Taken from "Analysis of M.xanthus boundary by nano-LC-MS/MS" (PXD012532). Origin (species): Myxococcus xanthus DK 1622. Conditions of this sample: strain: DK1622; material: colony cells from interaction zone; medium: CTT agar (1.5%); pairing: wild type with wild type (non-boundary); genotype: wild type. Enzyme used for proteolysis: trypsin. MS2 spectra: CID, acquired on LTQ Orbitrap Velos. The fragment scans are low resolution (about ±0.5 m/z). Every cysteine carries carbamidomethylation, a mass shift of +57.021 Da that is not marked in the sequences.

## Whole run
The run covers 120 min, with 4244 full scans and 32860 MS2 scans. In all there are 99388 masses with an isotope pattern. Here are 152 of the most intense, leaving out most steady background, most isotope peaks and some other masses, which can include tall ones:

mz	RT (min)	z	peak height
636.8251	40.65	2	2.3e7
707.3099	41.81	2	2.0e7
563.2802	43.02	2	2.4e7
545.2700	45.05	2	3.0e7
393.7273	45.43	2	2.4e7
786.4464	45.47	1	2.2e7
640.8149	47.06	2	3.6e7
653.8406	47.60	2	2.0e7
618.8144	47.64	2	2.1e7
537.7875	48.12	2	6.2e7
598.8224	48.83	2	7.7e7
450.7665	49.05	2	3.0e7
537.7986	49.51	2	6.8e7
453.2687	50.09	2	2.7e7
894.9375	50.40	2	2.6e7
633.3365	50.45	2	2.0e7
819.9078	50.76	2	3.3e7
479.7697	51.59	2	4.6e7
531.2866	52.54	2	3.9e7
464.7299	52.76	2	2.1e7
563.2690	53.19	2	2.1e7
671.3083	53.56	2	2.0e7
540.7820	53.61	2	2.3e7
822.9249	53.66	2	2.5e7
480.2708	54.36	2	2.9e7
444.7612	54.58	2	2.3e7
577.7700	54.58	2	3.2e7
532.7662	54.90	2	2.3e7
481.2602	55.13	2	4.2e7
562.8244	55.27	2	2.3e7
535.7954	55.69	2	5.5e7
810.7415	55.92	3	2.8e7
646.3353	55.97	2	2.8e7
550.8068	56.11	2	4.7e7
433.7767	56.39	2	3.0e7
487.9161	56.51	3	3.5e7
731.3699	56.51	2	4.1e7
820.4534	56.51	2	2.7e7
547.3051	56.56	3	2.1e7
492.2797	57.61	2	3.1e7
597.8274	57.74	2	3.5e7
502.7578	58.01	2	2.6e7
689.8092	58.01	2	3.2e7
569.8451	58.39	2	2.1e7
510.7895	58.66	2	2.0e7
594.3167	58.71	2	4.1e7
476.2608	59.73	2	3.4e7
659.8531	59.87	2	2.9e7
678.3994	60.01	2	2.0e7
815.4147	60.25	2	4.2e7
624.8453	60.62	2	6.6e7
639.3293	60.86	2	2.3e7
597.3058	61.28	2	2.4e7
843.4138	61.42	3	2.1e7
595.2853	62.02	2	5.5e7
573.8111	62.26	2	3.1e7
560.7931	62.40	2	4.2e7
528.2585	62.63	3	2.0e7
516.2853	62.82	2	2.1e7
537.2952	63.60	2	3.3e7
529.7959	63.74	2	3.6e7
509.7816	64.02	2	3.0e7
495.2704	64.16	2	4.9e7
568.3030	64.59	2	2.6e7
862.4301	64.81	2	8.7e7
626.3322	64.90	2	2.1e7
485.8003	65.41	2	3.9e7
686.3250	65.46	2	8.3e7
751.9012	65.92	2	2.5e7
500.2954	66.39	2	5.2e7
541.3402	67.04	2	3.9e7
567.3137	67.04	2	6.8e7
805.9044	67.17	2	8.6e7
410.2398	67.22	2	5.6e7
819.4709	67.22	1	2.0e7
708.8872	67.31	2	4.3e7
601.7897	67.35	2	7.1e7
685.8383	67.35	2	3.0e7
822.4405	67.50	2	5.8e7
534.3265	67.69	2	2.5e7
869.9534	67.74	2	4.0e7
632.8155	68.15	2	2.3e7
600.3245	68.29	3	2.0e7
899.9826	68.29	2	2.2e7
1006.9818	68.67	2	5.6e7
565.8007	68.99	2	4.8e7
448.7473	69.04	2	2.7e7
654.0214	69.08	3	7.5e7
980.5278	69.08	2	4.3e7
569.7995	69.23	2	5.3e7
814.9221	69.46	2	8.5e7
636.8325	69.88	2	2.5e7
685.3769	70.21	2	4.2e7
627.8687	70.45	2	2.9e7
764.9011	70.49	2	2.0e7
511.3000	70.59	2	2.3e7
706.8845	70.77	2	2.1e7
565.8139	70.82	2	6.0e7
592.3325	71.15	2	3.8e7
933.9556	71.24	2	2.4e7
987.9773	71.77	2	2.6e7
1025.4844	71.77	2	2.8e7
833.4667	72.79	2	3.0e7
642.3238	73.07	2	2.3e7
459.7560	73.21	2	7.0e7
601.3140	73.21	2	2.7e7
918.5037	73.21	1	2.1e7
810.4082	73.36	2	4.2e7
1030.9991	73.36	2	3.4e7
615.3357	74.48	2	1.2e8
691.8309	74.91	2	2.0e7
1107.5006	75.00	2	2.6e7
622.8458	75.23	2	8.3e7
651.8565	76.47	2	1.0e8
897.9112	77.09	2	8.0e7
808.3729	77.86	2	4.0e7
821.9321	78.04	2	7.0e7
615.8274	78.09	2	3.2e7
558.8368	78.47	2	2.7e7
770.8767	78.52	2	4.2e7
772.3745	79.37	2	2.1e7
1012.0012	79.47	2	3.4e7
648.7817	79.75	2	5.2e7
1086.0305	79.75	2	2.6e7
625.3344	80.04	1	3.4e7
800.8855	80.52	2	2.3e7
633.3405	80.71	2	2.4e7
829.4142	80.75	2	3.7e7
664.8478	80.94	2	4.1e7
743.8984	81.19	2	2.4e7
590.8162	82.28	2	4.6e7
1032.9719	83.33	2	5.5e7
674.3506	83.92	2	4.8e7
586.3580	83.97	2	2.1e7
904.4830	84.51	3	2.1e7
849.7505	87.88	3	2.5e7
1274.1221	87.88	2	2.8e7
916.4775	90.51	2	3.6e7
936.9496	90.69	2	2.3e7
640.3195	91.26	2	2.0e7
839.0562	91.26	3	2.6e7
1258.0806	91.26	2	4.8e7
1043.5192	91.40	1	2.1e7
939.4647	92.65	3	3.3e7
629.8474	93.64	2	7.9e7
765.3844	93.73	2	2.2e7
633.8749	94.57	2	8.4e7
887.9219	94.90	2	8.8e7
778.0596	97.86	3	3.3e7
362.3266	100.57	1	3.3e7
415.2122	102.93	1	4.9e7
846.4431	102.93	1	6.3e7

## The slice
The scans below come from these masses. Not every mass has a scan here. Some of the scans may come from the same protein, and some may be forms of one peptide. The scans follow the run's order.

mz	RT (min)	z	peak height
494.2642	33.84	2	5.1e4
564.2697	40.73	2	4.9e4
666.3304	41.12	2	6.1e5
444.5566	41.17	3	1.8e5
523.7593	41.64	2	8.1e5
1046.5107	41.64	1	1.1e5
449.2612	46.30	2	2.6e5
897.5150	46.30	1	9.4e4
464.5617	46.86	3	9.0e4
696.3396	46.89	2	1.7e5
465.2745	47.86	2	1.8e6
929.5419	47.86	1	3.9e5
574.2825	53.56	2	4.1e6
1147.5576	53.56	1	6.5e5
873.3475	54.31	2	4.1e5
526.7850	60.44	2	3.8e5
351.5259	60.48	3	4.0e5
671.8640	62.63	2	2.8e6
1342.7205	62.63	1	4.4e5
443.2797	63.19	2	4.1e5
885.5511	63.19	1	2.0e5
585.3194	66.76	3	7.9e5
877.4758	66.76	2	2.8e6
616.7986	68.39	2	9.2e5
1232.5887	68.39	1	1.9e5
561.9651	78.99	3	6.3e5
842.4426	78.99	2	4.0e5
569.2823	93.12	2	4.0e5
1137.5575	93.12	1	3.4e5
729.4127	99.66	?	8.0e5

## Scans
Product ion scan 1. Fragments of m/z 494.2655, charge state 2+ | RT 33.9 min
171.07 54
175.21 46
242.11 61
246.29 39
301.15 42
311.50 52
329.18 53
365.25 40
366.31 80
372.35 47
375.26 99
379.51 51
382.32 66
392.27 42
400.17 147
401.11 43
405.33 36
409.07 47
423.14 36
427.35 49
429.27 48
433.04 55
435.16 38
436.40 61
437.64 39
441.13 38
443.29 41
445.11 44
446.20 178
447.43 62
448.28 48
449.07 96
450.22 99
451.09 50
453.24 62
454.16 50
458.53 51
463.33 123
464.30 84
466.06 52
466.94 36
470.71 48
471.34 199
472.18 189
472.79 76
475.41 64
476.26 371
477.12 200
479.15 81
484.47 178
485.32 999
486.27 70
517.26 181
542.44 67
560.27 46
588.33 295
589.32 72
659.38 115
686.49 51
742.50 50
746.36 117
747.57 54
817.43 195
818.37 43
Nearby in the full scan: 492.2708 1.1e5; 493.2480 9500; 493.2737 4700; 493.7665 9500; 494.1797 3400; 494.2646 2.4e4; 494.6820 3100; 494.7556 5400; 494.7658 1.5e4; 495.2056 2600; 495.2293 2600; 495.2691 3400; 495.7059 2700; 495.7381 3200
Best match: VAASAAAAEAR
Confidence: 99%
Alternative assignments: none found
Source protein: Aldehyde dehydrogenase family protein (MXAN_2841, Q1D8H1)
Assignments:
485.32: precursor-H2O²⁺
588.33: y6
471.34: b6
817.43: y9
517.26: y5
446.20: y4
400.17: b5
746.36: y8
659.38: y7
375.26: y3
589.32: y6 M+1
542.44: b7
382.32: b5-H2O
453.24: b6-H2O
242.11: b3
171.07: b2
329.18: b4
742.50: b9
429.27: y4-NH3
175.21: y1
401.11: b5 M+1
818.37: y9 M+1
301.15: a4
443.29: a6
246.29: y2

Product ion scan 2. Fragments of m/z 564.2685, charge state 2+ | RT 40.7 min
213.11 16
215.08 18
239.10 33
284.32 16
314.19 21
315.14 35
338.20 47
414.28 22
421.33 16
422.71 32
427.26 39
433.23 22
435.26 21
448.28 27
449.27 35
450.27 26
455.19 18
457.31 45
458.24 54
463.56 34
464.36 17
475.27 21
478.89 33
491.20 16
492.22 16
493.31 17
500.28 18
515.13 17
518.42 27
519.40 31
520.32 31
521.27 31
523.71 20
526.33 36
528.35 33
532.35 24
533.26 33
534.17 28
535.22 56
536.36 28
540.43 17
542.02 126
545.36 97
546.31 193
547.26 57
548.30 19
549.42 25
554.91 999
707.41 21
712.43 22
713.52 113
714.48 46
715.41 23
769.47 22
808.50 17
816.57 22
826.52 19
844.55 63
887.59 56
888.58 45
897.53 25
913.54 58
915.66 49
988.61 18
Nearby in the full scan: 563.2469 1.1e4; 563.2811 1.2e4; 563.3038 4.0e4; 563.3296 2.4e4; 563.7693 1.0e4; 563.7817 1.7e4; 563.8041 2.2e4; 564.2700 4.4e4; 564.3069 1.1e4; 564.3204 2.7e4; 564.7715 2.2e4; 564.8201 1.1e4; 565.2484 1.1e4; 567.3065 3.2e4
Best match: VDSGGGEVLASH
Confidence: 90%
Alternative assignments: none found
Source protein: Signal peptide peptidase SppA, 36K type (sppA, Q1D9H3)
Assignments:
554.91: precursor-H2O²⁺
913.54: y10
427.26: y4
526.33: y5
712.43: y7
769.47: y8
314.19: y3

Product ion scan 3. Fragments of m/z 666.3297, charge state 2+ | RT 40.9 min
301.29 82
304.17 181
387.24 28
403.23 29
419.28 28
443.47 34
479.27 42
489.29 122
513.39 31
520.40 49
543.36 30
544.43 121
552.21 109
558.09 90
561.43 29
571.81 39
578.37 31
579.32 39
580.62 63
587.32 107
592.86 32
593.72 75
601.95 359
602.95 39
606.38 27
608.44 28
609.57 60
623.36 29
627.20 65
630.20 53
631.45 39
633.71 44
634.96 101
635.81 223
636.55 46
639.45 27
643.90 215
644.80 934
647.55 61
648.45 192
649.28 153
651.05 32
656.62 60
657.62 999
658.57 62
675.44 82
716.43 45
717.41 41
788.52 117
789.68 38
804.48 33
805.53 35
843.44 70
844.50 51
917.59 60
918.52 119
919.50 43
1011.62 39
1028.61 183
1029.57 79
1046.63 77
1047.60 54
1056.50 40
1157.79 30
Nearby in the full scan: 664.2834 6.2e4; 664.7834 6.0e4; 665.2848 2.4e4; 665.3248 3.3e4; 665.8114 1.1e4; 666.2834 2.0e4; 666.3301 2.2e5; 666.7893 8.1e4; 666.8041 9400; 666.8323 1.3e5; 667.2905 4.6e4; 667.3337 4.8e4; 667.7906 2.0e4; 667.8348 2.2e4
Best match: EREELGENVTR
Confidence: 99%
Alternative assignments: none found
Source protein: Uncharacterized protein (MXAN_3695, Q1D641)
Assignments:
657.62: precursor-H2O²⁺
601.95: y10²⁺
1028.61: y9-H2O or a9
489.29: y4
544.43: b4
788.52: y7
675.44: y6
1046.63: y9
843.44: b7
917.59: y8
1047.60: y9 M+1
1056.50: b9
789.68: y7 M+1
387.24: a3
639.45: b5-H2O

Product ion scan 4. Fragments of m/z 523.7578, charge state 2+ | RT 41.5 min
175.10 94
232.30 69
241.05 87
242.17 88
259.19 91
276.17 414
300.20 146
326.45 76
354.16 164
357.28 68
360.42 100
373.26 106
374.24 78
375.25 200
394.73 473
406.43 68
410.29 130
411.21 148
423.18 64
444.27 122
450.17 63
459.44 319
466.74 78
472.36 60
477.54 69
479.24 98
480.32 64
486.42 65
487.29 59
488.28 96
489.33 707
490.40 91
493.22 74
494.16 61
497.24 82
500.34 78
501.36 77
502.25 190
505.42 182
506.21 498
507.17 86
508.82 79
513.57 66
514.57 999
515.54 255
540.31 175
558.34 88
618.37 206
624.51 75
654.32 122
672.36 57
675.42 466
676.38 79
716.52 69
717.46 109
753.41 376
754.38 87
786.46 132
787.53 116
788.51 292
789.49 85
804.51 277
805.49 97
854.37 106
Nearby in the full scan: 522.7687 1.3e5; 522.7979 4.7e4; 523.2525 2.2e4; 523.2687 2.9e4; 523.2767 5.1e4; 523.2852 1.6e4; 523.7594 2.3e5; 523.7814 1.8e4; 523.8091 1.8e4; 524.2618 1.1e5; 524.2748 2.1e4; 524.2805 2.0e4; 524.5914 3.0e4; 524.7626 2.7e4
Compared with scan 3, the neutral mass is about 285.14 Da lighter. The peaks in common include scan 3's y4, y6 and y7. Shifted by that mass, divided by the ion's charge: scan 3's b4 to 259.19 (b2 here), b7 to 558.34 (b5 here), y10²⁺ to 459.44 (y8²⁺ here).
Best match: EELGENVTR
Confidence: 99%
Alternative assignments: none found
Source protein: Uncharacterized protein (MXAN_3695, Q1D641)
Assignments:
514.57: precursor-H2O²⁺
489.33: y4
394.73: y7²⁺
675.42: y6
276.17: y2
753.41: b7-H2O
459.44: y8²⁺
788.51: y7
618.37: y5
375.25: y3
540.31: b5-H2O
354.16: b3-H2O
411.21: b4-H2O
654.32: b6-H2O
854.37: b8-H2O
175.10: y1
490.40: y4 M+1
259.19: b2
558.34: b5
241.05: b2-H2O
789.49: y7 M+1
676.38: y6 M+1
357.28: y3-H2O
472.36: y4-NH3
672.36: b6

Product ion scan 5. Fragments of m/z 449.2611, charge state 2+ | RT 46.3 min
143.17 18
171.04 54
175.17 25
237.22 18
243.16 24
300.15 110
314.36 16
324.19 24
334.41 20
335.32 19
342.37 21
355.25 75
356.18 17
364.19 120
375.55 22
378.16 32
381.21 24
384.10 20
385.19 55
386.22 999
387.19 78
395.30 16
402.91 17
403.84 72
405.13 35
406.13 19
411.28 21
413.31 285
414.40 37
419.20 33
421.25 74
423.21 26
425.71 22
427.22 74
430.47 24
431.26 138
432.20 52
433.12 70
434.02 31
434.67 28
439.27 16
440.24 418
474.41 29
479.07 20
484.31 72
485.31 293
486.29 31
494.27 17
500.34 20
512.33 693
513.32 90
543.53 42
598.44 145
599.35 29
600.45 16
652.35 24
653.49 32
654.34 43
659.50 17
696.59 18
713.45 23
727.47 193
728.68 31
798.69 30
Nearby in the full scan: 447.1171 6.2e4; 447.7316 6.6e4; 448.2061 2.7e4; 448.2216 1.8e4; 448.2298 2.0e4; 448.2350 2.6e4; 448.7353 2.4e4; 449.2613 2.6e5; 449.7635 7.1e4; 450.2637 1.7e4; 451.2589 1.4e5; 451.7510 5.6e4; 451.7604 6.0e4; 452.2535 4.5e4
Best match: VAELVPGGR
Confidence: 99%
Alternative assignments: none found
Source protein: Signal peptide peptidase SppA, 36K type (sppA, Q1D9H3)
Assignments:
386.22: y4
512.33: b5
440.24: precursor-H2O²⁺
485.31: y5
413.31: b4
727.47: y7
598.44: y6
364.19: y7²⁺
300.15: b3
513.32: b5 M+1
387.19: y4 M+1
484.31: a5
171.04: b2
414.40: b4 M+1
486.29: y5 M+1
599.35: y6 M+1
175.17: y1
243.16: y5²⁺
395.30: b4-H2O

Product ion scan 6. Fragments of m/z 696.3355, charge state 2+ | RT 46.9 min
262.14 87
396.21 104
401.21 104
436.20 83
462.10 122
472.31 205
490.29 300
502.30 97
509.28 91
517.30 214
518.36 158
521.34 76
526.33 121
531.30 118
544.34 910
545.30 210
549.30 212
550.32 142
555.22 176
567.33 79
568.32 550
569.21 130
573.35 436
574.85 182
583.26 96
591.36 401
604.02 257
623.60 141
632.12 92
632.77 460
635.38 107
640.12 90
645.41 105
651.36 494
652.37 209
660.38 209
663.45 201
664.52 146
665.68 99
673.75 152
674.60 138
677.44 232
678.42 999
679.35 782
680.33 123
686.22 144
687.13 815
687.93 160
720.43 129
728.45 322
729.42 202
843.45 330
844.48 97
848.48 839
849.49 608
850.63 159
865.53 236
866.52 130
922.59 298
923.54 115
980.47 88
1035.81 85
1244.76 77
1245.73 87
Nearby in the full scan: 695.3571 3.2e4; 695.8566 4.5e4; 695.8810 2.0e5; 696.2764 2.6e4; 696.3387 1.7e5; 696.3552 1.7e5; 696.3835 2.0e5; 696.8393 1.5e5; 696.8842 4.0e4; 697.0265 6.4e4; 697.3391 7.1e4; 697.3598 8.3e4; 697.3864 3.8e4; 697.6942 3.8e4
Best match: GAPVSHPSDPWNK
Confidence: 90%
Alternative assignments: none found
Source protein: NADH-quinone oxidoreductase subunit I (nuoI, Q1D8T0)
Assignments:
544.34: y4
848.48: b9
687.13: precursor-H2O²⁺
632.77: y11²⁺
843.45: y7
549.30: b6
545.30: y4 M+1
526.33: y4-H2O
531.30: b6-H2O
844.48: y7 M+1
980.47: y8
1245.73: b12 or y11-H2O
521.34: a6

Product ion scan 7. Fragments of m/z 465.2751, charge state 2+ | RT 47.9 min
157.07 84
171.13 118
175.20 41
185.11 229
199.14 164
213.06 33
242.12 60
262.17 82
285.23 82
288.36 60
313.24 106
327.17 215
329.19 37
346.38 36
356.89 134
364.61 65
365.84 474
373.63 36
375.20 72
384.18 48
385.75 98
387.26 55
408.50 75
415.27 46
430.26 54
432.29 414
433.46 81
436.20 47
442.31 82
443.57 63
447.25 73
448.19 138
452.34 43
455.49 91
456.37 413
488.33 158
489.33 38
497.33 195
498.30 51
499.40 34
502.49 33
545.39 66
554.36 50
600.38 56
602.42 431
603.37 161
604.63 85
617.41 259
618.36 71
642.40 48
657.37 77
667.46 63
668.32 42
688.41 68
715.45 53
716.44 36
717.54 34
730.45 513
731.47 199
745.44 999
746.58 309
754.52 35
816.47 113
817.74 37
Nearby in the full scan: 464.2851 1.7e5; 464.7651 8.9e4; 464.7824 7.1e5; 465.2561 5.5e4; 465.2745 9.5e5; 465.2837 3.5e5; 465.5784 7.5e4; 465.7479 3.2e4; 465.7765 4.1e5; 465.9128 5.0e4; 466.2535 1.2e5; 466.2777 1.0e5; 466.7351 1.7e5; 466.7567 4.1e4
Best match: LAGAETVIR
Confidence: 99%
Alternative assignments: none found
Source protein: Signal peptide peptidase SppA, 36K type (sppA, Q1D9H3)
Assignments:
745.44: y7
456.37: precursor-H2O²⁺
746.58: y7 M+1
617.41: y5
185.11: b2
488.33: y4
816.47: y8
313.24: b4
157.07: a2 or y1-H2O
285.23: a4
442.31: b5
618.36: y5 M+1
688.41: y6
288.36: y2
242.12: b3
600.38: y5-NH3
387.26: y3
642.40: b7
175.20: y1
489.33: y4 M+1

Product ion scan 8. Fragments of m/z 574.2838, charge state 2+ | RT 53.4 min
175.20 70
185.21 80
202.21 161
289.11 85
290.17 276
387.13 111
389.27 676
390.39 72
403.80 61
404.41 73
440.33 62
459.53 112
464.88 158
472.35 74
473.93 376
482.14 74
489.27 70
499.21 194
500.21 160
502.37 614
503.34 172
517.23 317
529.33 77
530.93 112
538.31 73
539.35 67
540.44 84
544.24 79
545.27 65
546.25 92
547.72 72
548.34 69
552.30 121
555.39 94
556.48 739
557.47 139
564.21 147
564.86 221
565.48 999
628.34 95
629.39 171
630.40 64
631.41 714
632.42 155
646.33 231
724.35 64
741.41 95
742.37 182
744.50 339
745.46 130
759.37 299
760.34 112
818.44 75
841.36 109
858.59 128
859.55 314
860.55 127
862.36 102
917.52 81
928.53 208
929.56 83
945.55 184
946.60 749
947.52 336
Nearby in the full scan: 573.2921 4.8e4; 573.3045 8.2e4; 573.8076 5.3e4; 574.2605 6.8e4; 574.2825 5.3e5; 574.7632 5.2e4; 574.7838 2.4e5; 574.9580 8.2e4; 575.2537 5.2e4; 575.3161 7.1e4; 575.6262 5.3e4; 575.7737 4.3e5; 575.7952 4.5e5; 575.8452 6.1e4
Best match: SNSDLEIVDR
Confidence: 99%
Alternative assignments: none found
Source protein: Uncharacterized protein (MXAN_3695, Q1D641)
Assignments:
565.48: precursor-H2O²⁺
946.60: y8
631.41: y5
389.27: y3
502.37: y4
473.93: y8²⁺
744.50: y6
947.52: y8 M+1
517.23: b5
859.55: y7
759.37: b7
290.17: y2
646.33: b6
928.53: y8-H2O
499.21: b5-H2O
945.55: a9
742.37: b7-NH3
503.34: y4 M+1
629.39: b6-NH3
202.21: b2
632.42: y5 M+1
745.46: y6 M+1
858.59: b8
860.55: y7 M+1
760.34: b7 M+1
530.93: y9²⁺
387.13: b4-NH3
628.34: b6-H2O
741.41: b7-H2O
289.11: b3
185.21: b2-NH3
390.39: y3 M+1
489.27: a5
175.20: y1
630.40: b6-NH3 M+1

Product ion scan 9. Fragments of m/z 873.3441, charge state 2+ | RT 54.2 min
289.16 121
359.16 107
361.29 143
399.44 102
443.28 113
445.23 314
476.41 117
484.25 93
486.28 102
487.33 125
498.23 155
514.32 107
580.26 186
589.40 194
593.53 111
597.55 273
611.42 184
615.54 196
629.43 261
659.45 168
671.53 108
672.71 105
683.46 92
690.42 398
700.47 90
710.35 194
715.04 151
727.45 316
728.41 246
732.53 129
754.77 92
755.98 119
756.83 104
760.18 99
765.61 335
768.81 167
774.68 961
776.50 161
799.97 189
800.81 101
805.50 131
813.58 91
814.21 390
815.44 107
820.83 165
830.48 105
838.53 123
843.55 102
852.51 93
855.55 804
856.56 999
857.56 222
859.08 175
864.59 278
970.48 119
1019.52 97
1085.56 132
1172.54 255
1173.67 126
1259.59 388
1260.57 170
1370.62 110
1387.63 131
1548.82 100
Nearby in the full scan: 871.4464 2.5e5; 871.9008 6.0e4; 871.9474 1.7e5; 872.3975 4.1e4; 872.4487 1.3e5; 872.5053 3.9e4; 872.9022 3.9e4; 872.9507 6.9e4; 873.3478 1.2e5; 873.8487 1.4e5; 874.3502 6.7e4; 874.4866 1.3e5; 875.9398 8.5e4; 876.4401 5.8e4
Best match: VVCQSSDNEFHCYT
Confidence: 99%
Alternative assignments: none found
Source protein: Uncharacterized protein (MXAN_3695, Q1D641)
Assignments:
856.56: y6
774.68: y12²⁺
814.21: b13²⁺
1259.59: y10
765.61: y12-H2O²⁺
727.45: y5
864.59: precursor-H2O²⁺
1172.54: y9
857.56: y6 M+1
580.26: y4
1260.57: y10 M+1
776.50: b7
1085.56: y8
1387.63: y11
732.53: b12²⁺
1173.67: y9 M+1
487.33: b4
970.48: y7
443.28: y3
1370.62: y11-NH3
359.16: b3
1019.52: b9

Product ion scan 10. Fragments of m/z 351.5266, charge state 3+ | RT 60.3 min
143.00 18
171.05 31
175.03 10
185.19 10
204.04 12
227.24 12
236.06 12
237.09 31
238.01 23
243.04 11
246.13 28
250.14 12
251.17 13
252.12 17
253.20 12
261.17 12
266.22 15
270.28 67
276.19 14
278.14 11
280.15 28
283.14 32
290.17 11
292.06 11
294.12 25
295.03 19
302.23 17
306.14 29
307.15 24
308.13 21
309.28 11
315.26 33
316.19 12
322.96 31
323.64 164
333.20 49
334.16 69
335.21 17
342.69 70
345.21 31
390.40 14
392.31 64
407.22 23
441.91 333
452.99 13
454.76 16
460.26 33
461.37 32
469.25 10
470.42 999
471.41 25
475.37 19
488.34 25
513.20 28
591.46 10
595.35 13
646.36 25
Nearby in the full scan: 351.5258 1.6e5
Best match: LGVHWDVAR
Confidence: 99%
Alternative assignments: none found
Source protein: Signal peptide peptidase SppA, 36K type (sppA, Q1D9H3)
Assignments:
470.42: y8²⁺
441.91: y7²⁺
323.64: y5²⁺
270.28: b3
392.31: y6²⁺
460.26: y4
345.21: y3
171.05: b2
246.13: y2
646.36: y5
407.22: b4

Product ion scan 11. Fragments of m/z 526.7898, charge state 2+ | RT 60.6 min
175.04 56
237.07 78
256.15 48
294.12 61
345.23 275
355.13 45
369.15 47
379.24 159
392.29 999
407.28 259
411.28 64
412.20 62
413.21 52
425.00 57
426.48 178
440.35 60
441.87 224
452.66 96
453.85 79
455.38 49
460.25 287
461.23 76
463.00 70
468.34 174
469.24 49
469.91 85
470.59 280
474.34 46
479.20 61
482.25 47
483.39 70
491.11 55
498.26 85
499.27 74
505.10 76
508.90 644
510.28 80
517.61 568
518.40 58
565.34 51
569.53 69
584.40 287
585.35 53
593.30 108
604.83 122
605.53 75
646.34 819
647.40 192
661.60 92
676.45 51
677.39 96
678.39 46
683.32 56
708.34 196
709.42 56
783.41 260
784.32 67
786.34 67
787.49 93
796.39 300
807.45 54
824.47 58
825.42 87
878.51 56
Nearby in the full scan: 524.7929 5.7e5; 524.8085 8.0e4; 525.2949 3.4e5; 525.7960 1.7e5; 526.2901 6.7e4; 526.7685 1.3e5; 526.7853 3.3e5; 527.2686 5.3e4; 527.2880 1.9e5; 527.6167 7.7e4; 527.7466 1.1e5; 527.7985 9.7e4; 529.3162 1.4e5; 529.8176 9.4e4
The same neutral mass as scan 10, in a different charge state and at about the same time. Shared peaks include that scan's b4, y3, y4, y5, y6²⁺, y7²⁺ and y8²⁺.
Best match: LGVHWDVAR
Confidence: 90%
Alternative assignments: none found
Source protein: Signal peptide peptidase SppA, 36K type (sppA, Q1D9H3)
Assignments:
392.29: y6²⁺
646.34: y5
517.61: precursor-H2O²⁺
460.25: y4
470.59: y8²⁺
345.23: y3
783.41: y6
407.28: b4
441.87: y7²⁺
708.34: b6
647.40: y5 M+1
379.24: a4
593.30: b5
461.23: y4 M+1
784.32: y6 M+1
175.04: y1
709.42: b6 M+1
878.51: b8
807.45: b7
565.34: a5

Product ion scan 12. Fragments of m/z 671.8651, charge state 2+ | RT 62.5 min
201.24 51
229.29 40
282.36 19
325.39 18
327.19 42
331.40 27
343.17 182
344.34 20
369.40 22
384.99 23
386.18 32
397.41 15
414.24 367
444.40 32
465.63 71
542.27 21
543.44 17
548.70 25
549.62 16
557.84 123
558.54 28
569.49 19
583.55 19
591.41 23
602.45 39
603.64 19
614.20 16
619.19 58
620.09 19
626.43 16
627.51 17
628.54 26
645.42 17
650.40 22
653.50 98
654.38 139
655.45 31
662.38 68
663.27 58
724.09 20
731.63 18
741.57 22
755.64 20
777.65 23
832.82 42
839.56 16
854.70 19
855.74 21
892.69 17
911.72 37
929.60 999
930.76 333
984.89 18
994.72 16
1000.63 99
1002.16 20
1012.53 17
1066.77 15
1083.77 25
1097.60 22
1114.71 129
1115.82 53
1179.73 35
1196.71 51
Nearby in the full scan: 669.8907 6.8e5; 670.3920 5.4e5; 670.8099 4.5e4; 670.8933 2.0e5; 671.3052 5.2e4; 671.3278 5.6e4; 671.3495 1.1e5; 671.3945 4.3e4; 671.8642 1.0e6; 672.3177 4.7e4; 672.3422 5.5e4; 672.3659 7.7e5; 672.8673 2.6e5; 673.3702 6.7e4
Best match: DINAPTEGTLALK
Confidence: 99%
Alternative assignments: none found
Source protein: Signal peptide peptidase SppA, 36K type (sppA, Q1D9H3)
Assignments:
929.60: y9
414.24: b4
930.76: y9 M+1
343.17: b3
1114.71: y11
557.84: y11²⁺
1000.63: y10
1115.82: y11 M+1
1196.71: b12
201.24: a2
229.29: b2
602.45: y6
911.72: y9-H2O
1179.73: b12-NH3
386.18: a4
444.40: y4
331.40: y3
1097.60: y11-NH3
603.64: y6 M+1
1012.53: b10

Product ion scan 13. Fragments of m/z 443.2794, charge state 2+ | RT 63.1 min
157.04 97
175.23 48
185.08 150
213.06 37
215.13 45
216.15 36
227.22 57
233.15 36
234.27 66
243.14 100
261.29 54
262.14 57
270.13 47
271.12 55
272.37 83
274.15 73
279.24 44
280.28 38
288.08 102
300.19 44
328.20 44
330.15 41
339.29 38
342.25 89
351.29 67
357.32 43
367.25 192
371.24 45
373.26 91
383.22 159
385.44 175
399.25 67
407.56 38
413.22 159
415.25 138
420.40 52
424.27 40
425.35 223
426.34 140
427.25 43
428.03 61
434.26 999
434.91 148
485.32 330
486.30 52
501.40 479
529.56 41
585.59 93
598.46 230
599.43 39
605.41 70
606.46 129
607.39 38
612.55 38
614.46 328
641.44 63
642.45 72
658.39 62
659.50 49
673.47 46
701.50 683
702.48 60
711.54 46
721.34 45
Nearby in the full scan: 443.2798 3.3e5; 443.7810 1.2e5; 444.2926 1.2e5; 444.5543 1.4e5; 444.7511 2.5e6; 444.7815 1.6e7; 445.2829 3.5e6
Best match: ALSLGAVVR
Confidence: 99%
Alternative assignments: none found
Source protein: Signal peptide peptidase SppA, 36K type (sppA, Q1D9H3)
Assignments:
434.26: precursor-H2O²⁺
701.50: y7
501.40: y5
614.46: y6
367.25: b4-H2O
385.44: b4
185.08: b2
157.04: a2 or y1-H2O
373.26: y3
272.37: b3
274.15: y2
702.48: y7 M+1
175.23: y1
711.54: b8
424.27: b5-H2O
612.55: b7

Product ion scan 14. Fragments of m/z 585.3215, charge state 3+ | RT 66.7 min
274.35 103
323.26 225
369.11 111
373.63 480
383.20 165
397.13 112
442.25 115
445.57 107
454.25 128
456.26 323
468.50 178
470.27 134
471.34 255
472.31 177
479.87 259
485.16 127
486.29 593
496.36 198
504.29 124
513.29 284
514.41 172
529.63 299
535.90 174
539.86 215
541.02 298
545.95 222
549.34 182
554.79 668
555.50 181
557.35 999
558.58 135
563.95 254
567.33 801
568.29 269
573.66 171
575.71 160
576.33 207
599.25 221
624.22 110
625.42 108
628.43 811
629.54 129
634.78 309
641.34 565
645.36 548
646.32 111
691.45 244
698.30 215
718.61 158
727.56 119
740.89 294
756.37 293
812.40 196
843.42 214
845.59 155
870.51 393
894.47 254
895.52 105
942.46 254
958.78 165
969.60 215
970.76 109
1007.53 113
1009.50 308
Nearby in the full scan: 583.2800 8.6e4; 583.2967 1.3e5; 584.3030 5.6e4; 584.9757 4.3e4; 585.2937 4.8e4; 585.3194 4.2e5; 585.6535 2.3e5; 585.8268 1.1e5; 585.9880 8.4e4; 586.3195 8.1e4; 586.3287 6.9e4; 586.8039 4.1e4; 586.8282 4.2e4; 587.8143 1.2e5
Best match: ALEQAQSDPSVAAIVVR
Confidence: 99%
Alternative assignments: none found
Source protein: Signal peptide peptidase SppA, 36K type (sppA, Q1D9H3)
Assignments:
557.35: y5
628.43: y6
554.79: b11-H2O²⁺
486.29: y4
641.34: b6
456.26: y9²⁺
634.78: b13²⁺
740.89: b15²⁺
513.29: b5
563.95: b11²⁺
691.45: b14²⁺
599.25: b12²⁺
843.42: b8
629.54: y6 M+1
727.56: y7
442.25: b4
274.35: y2

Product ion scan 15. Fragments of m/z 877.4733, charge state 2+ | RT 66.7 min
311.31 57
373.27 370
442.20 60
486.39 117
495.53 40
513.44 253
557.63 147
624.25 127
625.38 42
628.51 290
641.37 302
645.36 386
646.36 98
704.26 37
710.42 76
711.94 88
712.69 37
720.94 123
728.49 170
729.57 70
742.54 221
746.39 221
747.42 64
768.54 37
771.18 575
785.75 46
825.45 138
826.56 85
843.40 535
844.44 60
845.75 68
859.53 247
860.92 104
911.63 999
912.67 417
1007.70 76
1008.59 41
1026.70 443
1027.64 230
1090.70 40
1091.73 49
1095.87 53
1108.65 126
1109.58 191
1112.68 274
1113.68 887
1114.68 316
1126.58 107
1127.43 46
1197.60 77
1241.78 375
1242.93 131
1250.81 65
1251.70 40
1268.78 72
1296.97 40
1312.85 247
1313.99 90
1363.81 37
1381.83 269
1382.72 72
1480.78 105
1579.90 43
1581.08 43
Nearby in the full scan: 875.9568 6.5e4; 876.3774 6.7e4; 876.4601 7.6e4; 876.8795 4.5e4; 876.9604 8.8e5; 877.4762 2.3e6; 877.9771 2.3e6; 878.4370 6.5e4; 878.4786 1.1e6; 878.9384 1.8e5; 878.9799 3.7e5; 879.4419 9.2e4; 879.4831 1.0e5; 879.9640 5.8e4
Same neutral mass as scan 14, in a different charge state and at about the same time. Recurring here: scan 14's b4, b5, b6, b8, y4 and y6.
Best match: ALEQAQSDPSVAAIVVR
Confidence: 99%
Alternative assignments: none found
Source protein: Signal peptide peptidase SppA, 36K type (sppA, Q1D9H3)
Assignments:
911.63: y9
1113.68: y11
843.40: b8
1026.70: y10
912.67: y9 M+1
1241.78: y12
373.27: y3
1114.68: y11 M+1
641.37: b6
628.51: y6
1381.83: b14
513.44: b5
1312.85: y13
1109.58: b11-NH3
728.49: b7
557.63: y11²⁺ or y5
825.45: b8-H2O
1242.93: y12 M+1
624.25: b6-NH3
1108.65: b11-H2O
720.94: y14²⁺
486.39: y4
1126.58: b11
1480.78: b15
1313.99: y13 M+1
711.94: y14-H2O²⁺
826.56: b8-H2O M+1
1197.60: b12
710.42: b7-H2O
1268.78: b13
1382.72: b14 M+1
729.57: b7 M+1
1250.81: b13-H2O
442.20: b4
844.44: b8 M+1
1127.43: b11 M+1
785.75: y15²⁺
1581.08: b16 M+1
1579.90: b16
625.38: b6-NH3 M+1
1363.81: b14-H2O

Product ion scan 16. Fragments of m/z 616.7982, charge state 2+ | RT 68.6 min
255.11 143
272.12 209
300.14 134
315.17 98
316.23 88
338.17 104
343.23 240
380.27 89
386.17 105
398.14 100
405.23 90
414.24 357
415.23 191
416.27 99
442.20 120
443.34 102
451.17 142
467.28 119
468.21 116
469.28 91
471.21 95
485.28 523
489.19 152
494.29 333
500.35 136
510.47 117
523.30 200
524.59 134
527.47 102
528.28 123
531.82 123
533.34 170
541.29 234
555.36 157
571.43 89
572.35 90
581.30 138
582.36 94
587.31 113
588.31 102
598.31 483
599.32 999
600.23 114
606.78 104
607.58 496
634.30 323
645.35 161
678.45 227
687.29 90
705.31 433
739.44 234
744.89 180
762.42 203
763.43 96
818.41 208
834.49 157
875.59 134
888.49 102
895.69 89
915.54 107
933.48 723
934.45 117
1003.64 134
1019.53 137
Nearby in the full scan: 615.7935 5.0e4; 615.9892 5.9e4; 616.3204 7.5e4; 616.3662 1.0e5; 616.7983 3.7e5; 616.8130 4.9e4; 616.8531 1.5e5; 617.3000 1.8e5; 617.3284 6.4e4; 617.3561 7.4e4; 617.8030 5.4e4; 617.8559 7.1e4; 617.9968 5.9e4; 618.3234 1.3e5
Best match: WLDLATQDDR
Confidence: 99%
Alternative assignments: none found
Source protein: Signal peptide peptidase SppA, 36K type (sppA, Q1D9H3)
Assignments:
599.32: b5
933.48: y8
607.58: precursor-H2O²⁺
705.31: y6
634.30: y5
272.12: a2 or y2-H2O
818.41: y7
415.23: b3
533.34: y4
581.30: b5-H2O
500.35: a4
300.14: b2
528.28: b4
467.28: y8²⁺
934.45: y8 M+1
600.23: b5 M+1
687.29: y6-H2O
405.23: y3

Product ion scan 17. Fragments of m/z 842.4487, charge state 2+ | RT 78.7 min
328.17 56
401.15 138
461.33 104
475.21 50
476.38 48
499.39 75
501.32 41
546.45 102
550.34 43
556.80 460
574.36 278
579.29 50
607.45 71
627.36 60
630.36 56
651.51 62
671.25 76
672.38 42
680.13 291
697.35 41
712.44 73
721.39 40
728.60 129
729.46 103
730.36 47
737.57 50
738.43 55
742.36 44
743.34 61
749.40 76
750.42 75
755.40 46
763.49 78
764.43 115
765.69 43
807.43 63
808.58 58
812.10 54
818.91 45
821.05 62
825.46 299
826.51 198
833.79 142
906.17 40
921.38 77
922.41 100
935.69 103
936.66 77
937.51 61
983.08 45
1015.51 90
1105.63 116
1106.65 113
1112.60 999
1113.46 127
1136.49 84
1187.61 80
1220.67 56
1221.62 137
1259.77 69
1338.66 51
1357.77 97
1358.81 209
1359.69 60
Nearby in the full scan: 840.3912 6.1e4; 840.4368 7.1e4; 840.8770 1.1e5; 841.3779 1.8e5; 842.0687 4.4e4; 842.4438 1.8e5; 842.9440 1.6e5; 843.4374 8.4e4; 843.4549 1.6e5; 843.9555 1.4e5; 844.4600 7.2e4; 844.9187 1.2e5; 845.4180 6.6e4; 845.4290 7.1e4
Best match: NLVHDGLGDGVFLATR
Confidence: 90%
Alternative assignments: none found
Source protein: Signal peptide peptidase SppA, 36K type (sppA, Q1D9H3)
Assignments:
833.79: precursor-H2O²⁺
1105.63: y11
461.33: b9²⁺
935.69: y9
1357.77: y13
763.49: y7
921.38: b9
936.66: y9 M+1
749.40: b7
607.45: y5
1220.67: y12
579.29: b5
721.39: a7

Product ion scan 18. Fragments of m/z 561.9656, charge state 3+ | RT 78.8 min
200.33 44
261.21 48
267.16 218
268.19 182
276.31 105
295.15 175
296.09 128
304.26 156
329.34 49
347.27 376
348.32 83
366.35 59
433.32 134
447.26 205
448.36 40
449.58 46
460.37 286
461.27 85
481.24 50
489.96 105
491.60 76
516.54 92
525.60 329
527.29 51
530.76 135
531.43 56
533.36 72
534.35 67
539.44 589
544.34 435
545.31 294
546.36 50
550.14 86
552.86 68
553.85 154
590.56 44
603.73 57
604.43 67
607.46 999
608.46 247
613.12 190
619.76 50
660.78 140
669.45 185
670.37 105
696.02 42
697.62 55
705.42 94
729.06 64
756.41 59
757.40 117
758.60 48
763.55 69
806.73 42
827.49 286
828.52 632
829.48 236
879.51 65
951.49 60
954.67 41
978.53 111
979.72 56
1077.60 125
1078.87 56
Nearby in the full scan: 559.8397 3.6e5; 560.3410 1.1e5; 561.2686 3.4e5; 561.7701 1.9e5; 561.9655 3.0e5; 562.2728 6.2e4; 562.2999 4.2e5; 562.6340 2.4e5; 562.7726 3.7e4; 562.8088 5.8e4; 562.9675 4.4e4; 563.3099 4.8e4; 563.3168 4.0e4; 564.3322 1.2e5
Best match: NLVHDGLGDGVFLATR
Confidence: 99%
Alternative assignments: none found
Source protein: Signal peptide peptidase SppA, 36K type (sppA, Q1D9H3)
Assignments:
607.46: y5
539.44: b11²⁺
544.34: y11-H2O²⁺
347.27: y3
460.37: y4
608.46: y5 M+1
447.26: b4-NH3
613.12: b12²⁺
669.45: b13²⁺
304.26: y5²⁺
1077.60: b11
978.53: b10
276.31: y2
489.96: b10²⁺
763.55: y7
729.06: y14²⁺
979.72: b10 M+1
329.34: y3-H2O
200.33: a2
448.36: b4-NH3 M+1

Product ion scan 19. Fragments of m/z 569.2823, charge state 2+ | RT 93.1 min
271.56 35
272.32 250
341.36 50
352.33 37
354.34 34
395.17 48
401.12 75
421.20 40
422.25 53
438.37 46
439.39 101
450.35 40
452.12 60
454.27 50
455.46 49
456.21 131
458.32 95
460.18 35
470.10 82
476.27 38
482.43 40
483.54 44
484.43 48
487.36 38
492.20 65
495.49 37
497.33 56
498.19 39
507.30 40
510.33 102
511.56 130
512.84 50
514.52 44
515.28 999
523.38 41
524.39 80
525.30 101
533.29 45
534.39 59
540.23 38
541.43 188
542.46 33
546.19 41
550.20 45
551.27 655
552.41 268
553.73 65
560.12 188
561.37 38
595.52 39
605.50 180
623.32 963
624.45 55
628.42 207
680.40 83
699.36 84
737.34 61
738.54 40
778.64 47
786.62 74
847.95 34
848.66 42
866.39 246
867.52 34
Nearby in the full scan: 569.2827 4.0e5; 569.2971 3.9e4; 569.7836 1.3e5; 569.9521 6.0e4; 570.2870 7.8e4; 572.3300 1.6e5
Best match: GFFSALGGEPGV
Confidence: 99%
Alternative assignments: none found
Source protein: Signal peptide peptidase SppA, 36K type (sppA, Q1D9H3)
Assignments:
515.28: y6
623.32: b6
272.32: y3
866.39: b9
628.42: y7
560.12: precursor-H2O²⁺
605.50: b6-H2O
510.33: b5
439.39: b4
458.32: y5
699.36: y8
680.40: b7
401.12: y4
492.20: b5-H2O
737.34: b8
497.33: y6-H2O
624.45: b6 M+1
421.20: b4-H2O
352.33: b3
867.52: b9 M+1

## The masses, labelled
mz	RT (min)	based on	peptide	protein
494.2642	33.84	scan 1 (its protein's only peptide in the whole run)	VAASAAAAEAR	Aldehyde dehydrogenase family protein (Q1D8H1) (rests on one peptide)
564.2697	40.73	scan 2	VDSGGGEVLASH	sppA
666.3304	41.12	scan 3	EREELGENVTR	Uncharacterized protein (Q1D641)
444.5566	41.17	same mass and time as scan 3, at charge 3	EREELGENVTR	Uncharacterized protein (Q1D641)
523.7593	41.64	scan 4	EELGENVTR	Uncharacterized protein (Q1D641)
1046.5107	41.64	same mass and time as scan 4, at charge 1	EELGENVTR	Uncharacterized protein (Q1D641)
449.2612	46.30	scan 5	VAELVPGGR	sppA
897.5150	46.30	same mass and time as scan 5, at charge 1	VAELVPGGR	sppA
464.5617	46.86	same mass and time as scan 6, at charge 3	GAPVSHPSDPWNK	nuoI
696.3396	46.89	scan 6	GAPVSHPSDPWNK	nuoI
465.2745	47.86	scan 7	LAGAETVIR	sppA
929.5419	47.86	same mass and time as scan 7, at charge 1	LAGAETVIR	sppA
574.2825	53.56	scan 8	SNSDLEIVDR	Uncharacterized protein (Q1D641)
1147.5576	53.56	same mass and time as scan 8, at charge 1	SNSDLEIVDR	Uncharacterized protein (Q1D641)
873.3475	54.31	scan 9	VVCQSSDNEFHCYT	Uncharacterized protein (Q1D641)
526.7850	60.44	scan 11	LGVHWDVAR	sppA
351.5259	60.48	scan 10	LGVHWDVAR	sppA
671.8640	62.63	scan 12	DINAPTEGTLALK	sppA
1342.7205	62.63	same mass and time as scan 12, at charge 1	DINAPTEGTLALK	sppA
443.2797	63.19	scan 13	ALSLGAVVR	sppA
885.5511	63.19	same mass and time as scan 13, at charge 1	ALSLGAVVR	sppA
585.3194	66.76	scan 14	ALEQAQSDPSVAAIVVR	sppA
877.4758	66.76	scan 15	ALEQAQSDPSVAAIVVR	sppA
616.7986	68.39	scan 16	WLDLATQDDR	sppA
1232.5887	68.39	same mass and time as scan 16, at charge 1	WLDLATQDDR	sppA
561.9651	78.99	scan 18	NLVHDGLGDGVFLATR	sppA
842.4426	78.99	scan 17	NLVHDGLGDGVFLATR	sppA
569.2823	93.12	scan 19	GFFSALGGEPGV	sppA
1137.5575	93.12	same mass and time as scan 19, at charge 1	GFFSALGGEPGV	sppA
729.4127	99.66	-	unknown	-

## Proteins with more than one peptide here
- Scans 2, 5, 7, 10, 11, 12, 13, 14, 15, 16, 17, 18 and 19: 10 peptides of Signal peptide peptidase SppA, 36K type (sppA, Q1D9H3). These scans cover residues 75-90, 158-179, 324-333, 417-425, 508-516, 561-598 and 774-785 of its 832 residues.
- Scans 3, 4, 8 and 9: 4 peptides of Uncharacterized protein (MXAN_3695, Q1D641). These scans cover residues 15-25 and 29-52 of its 69 residues.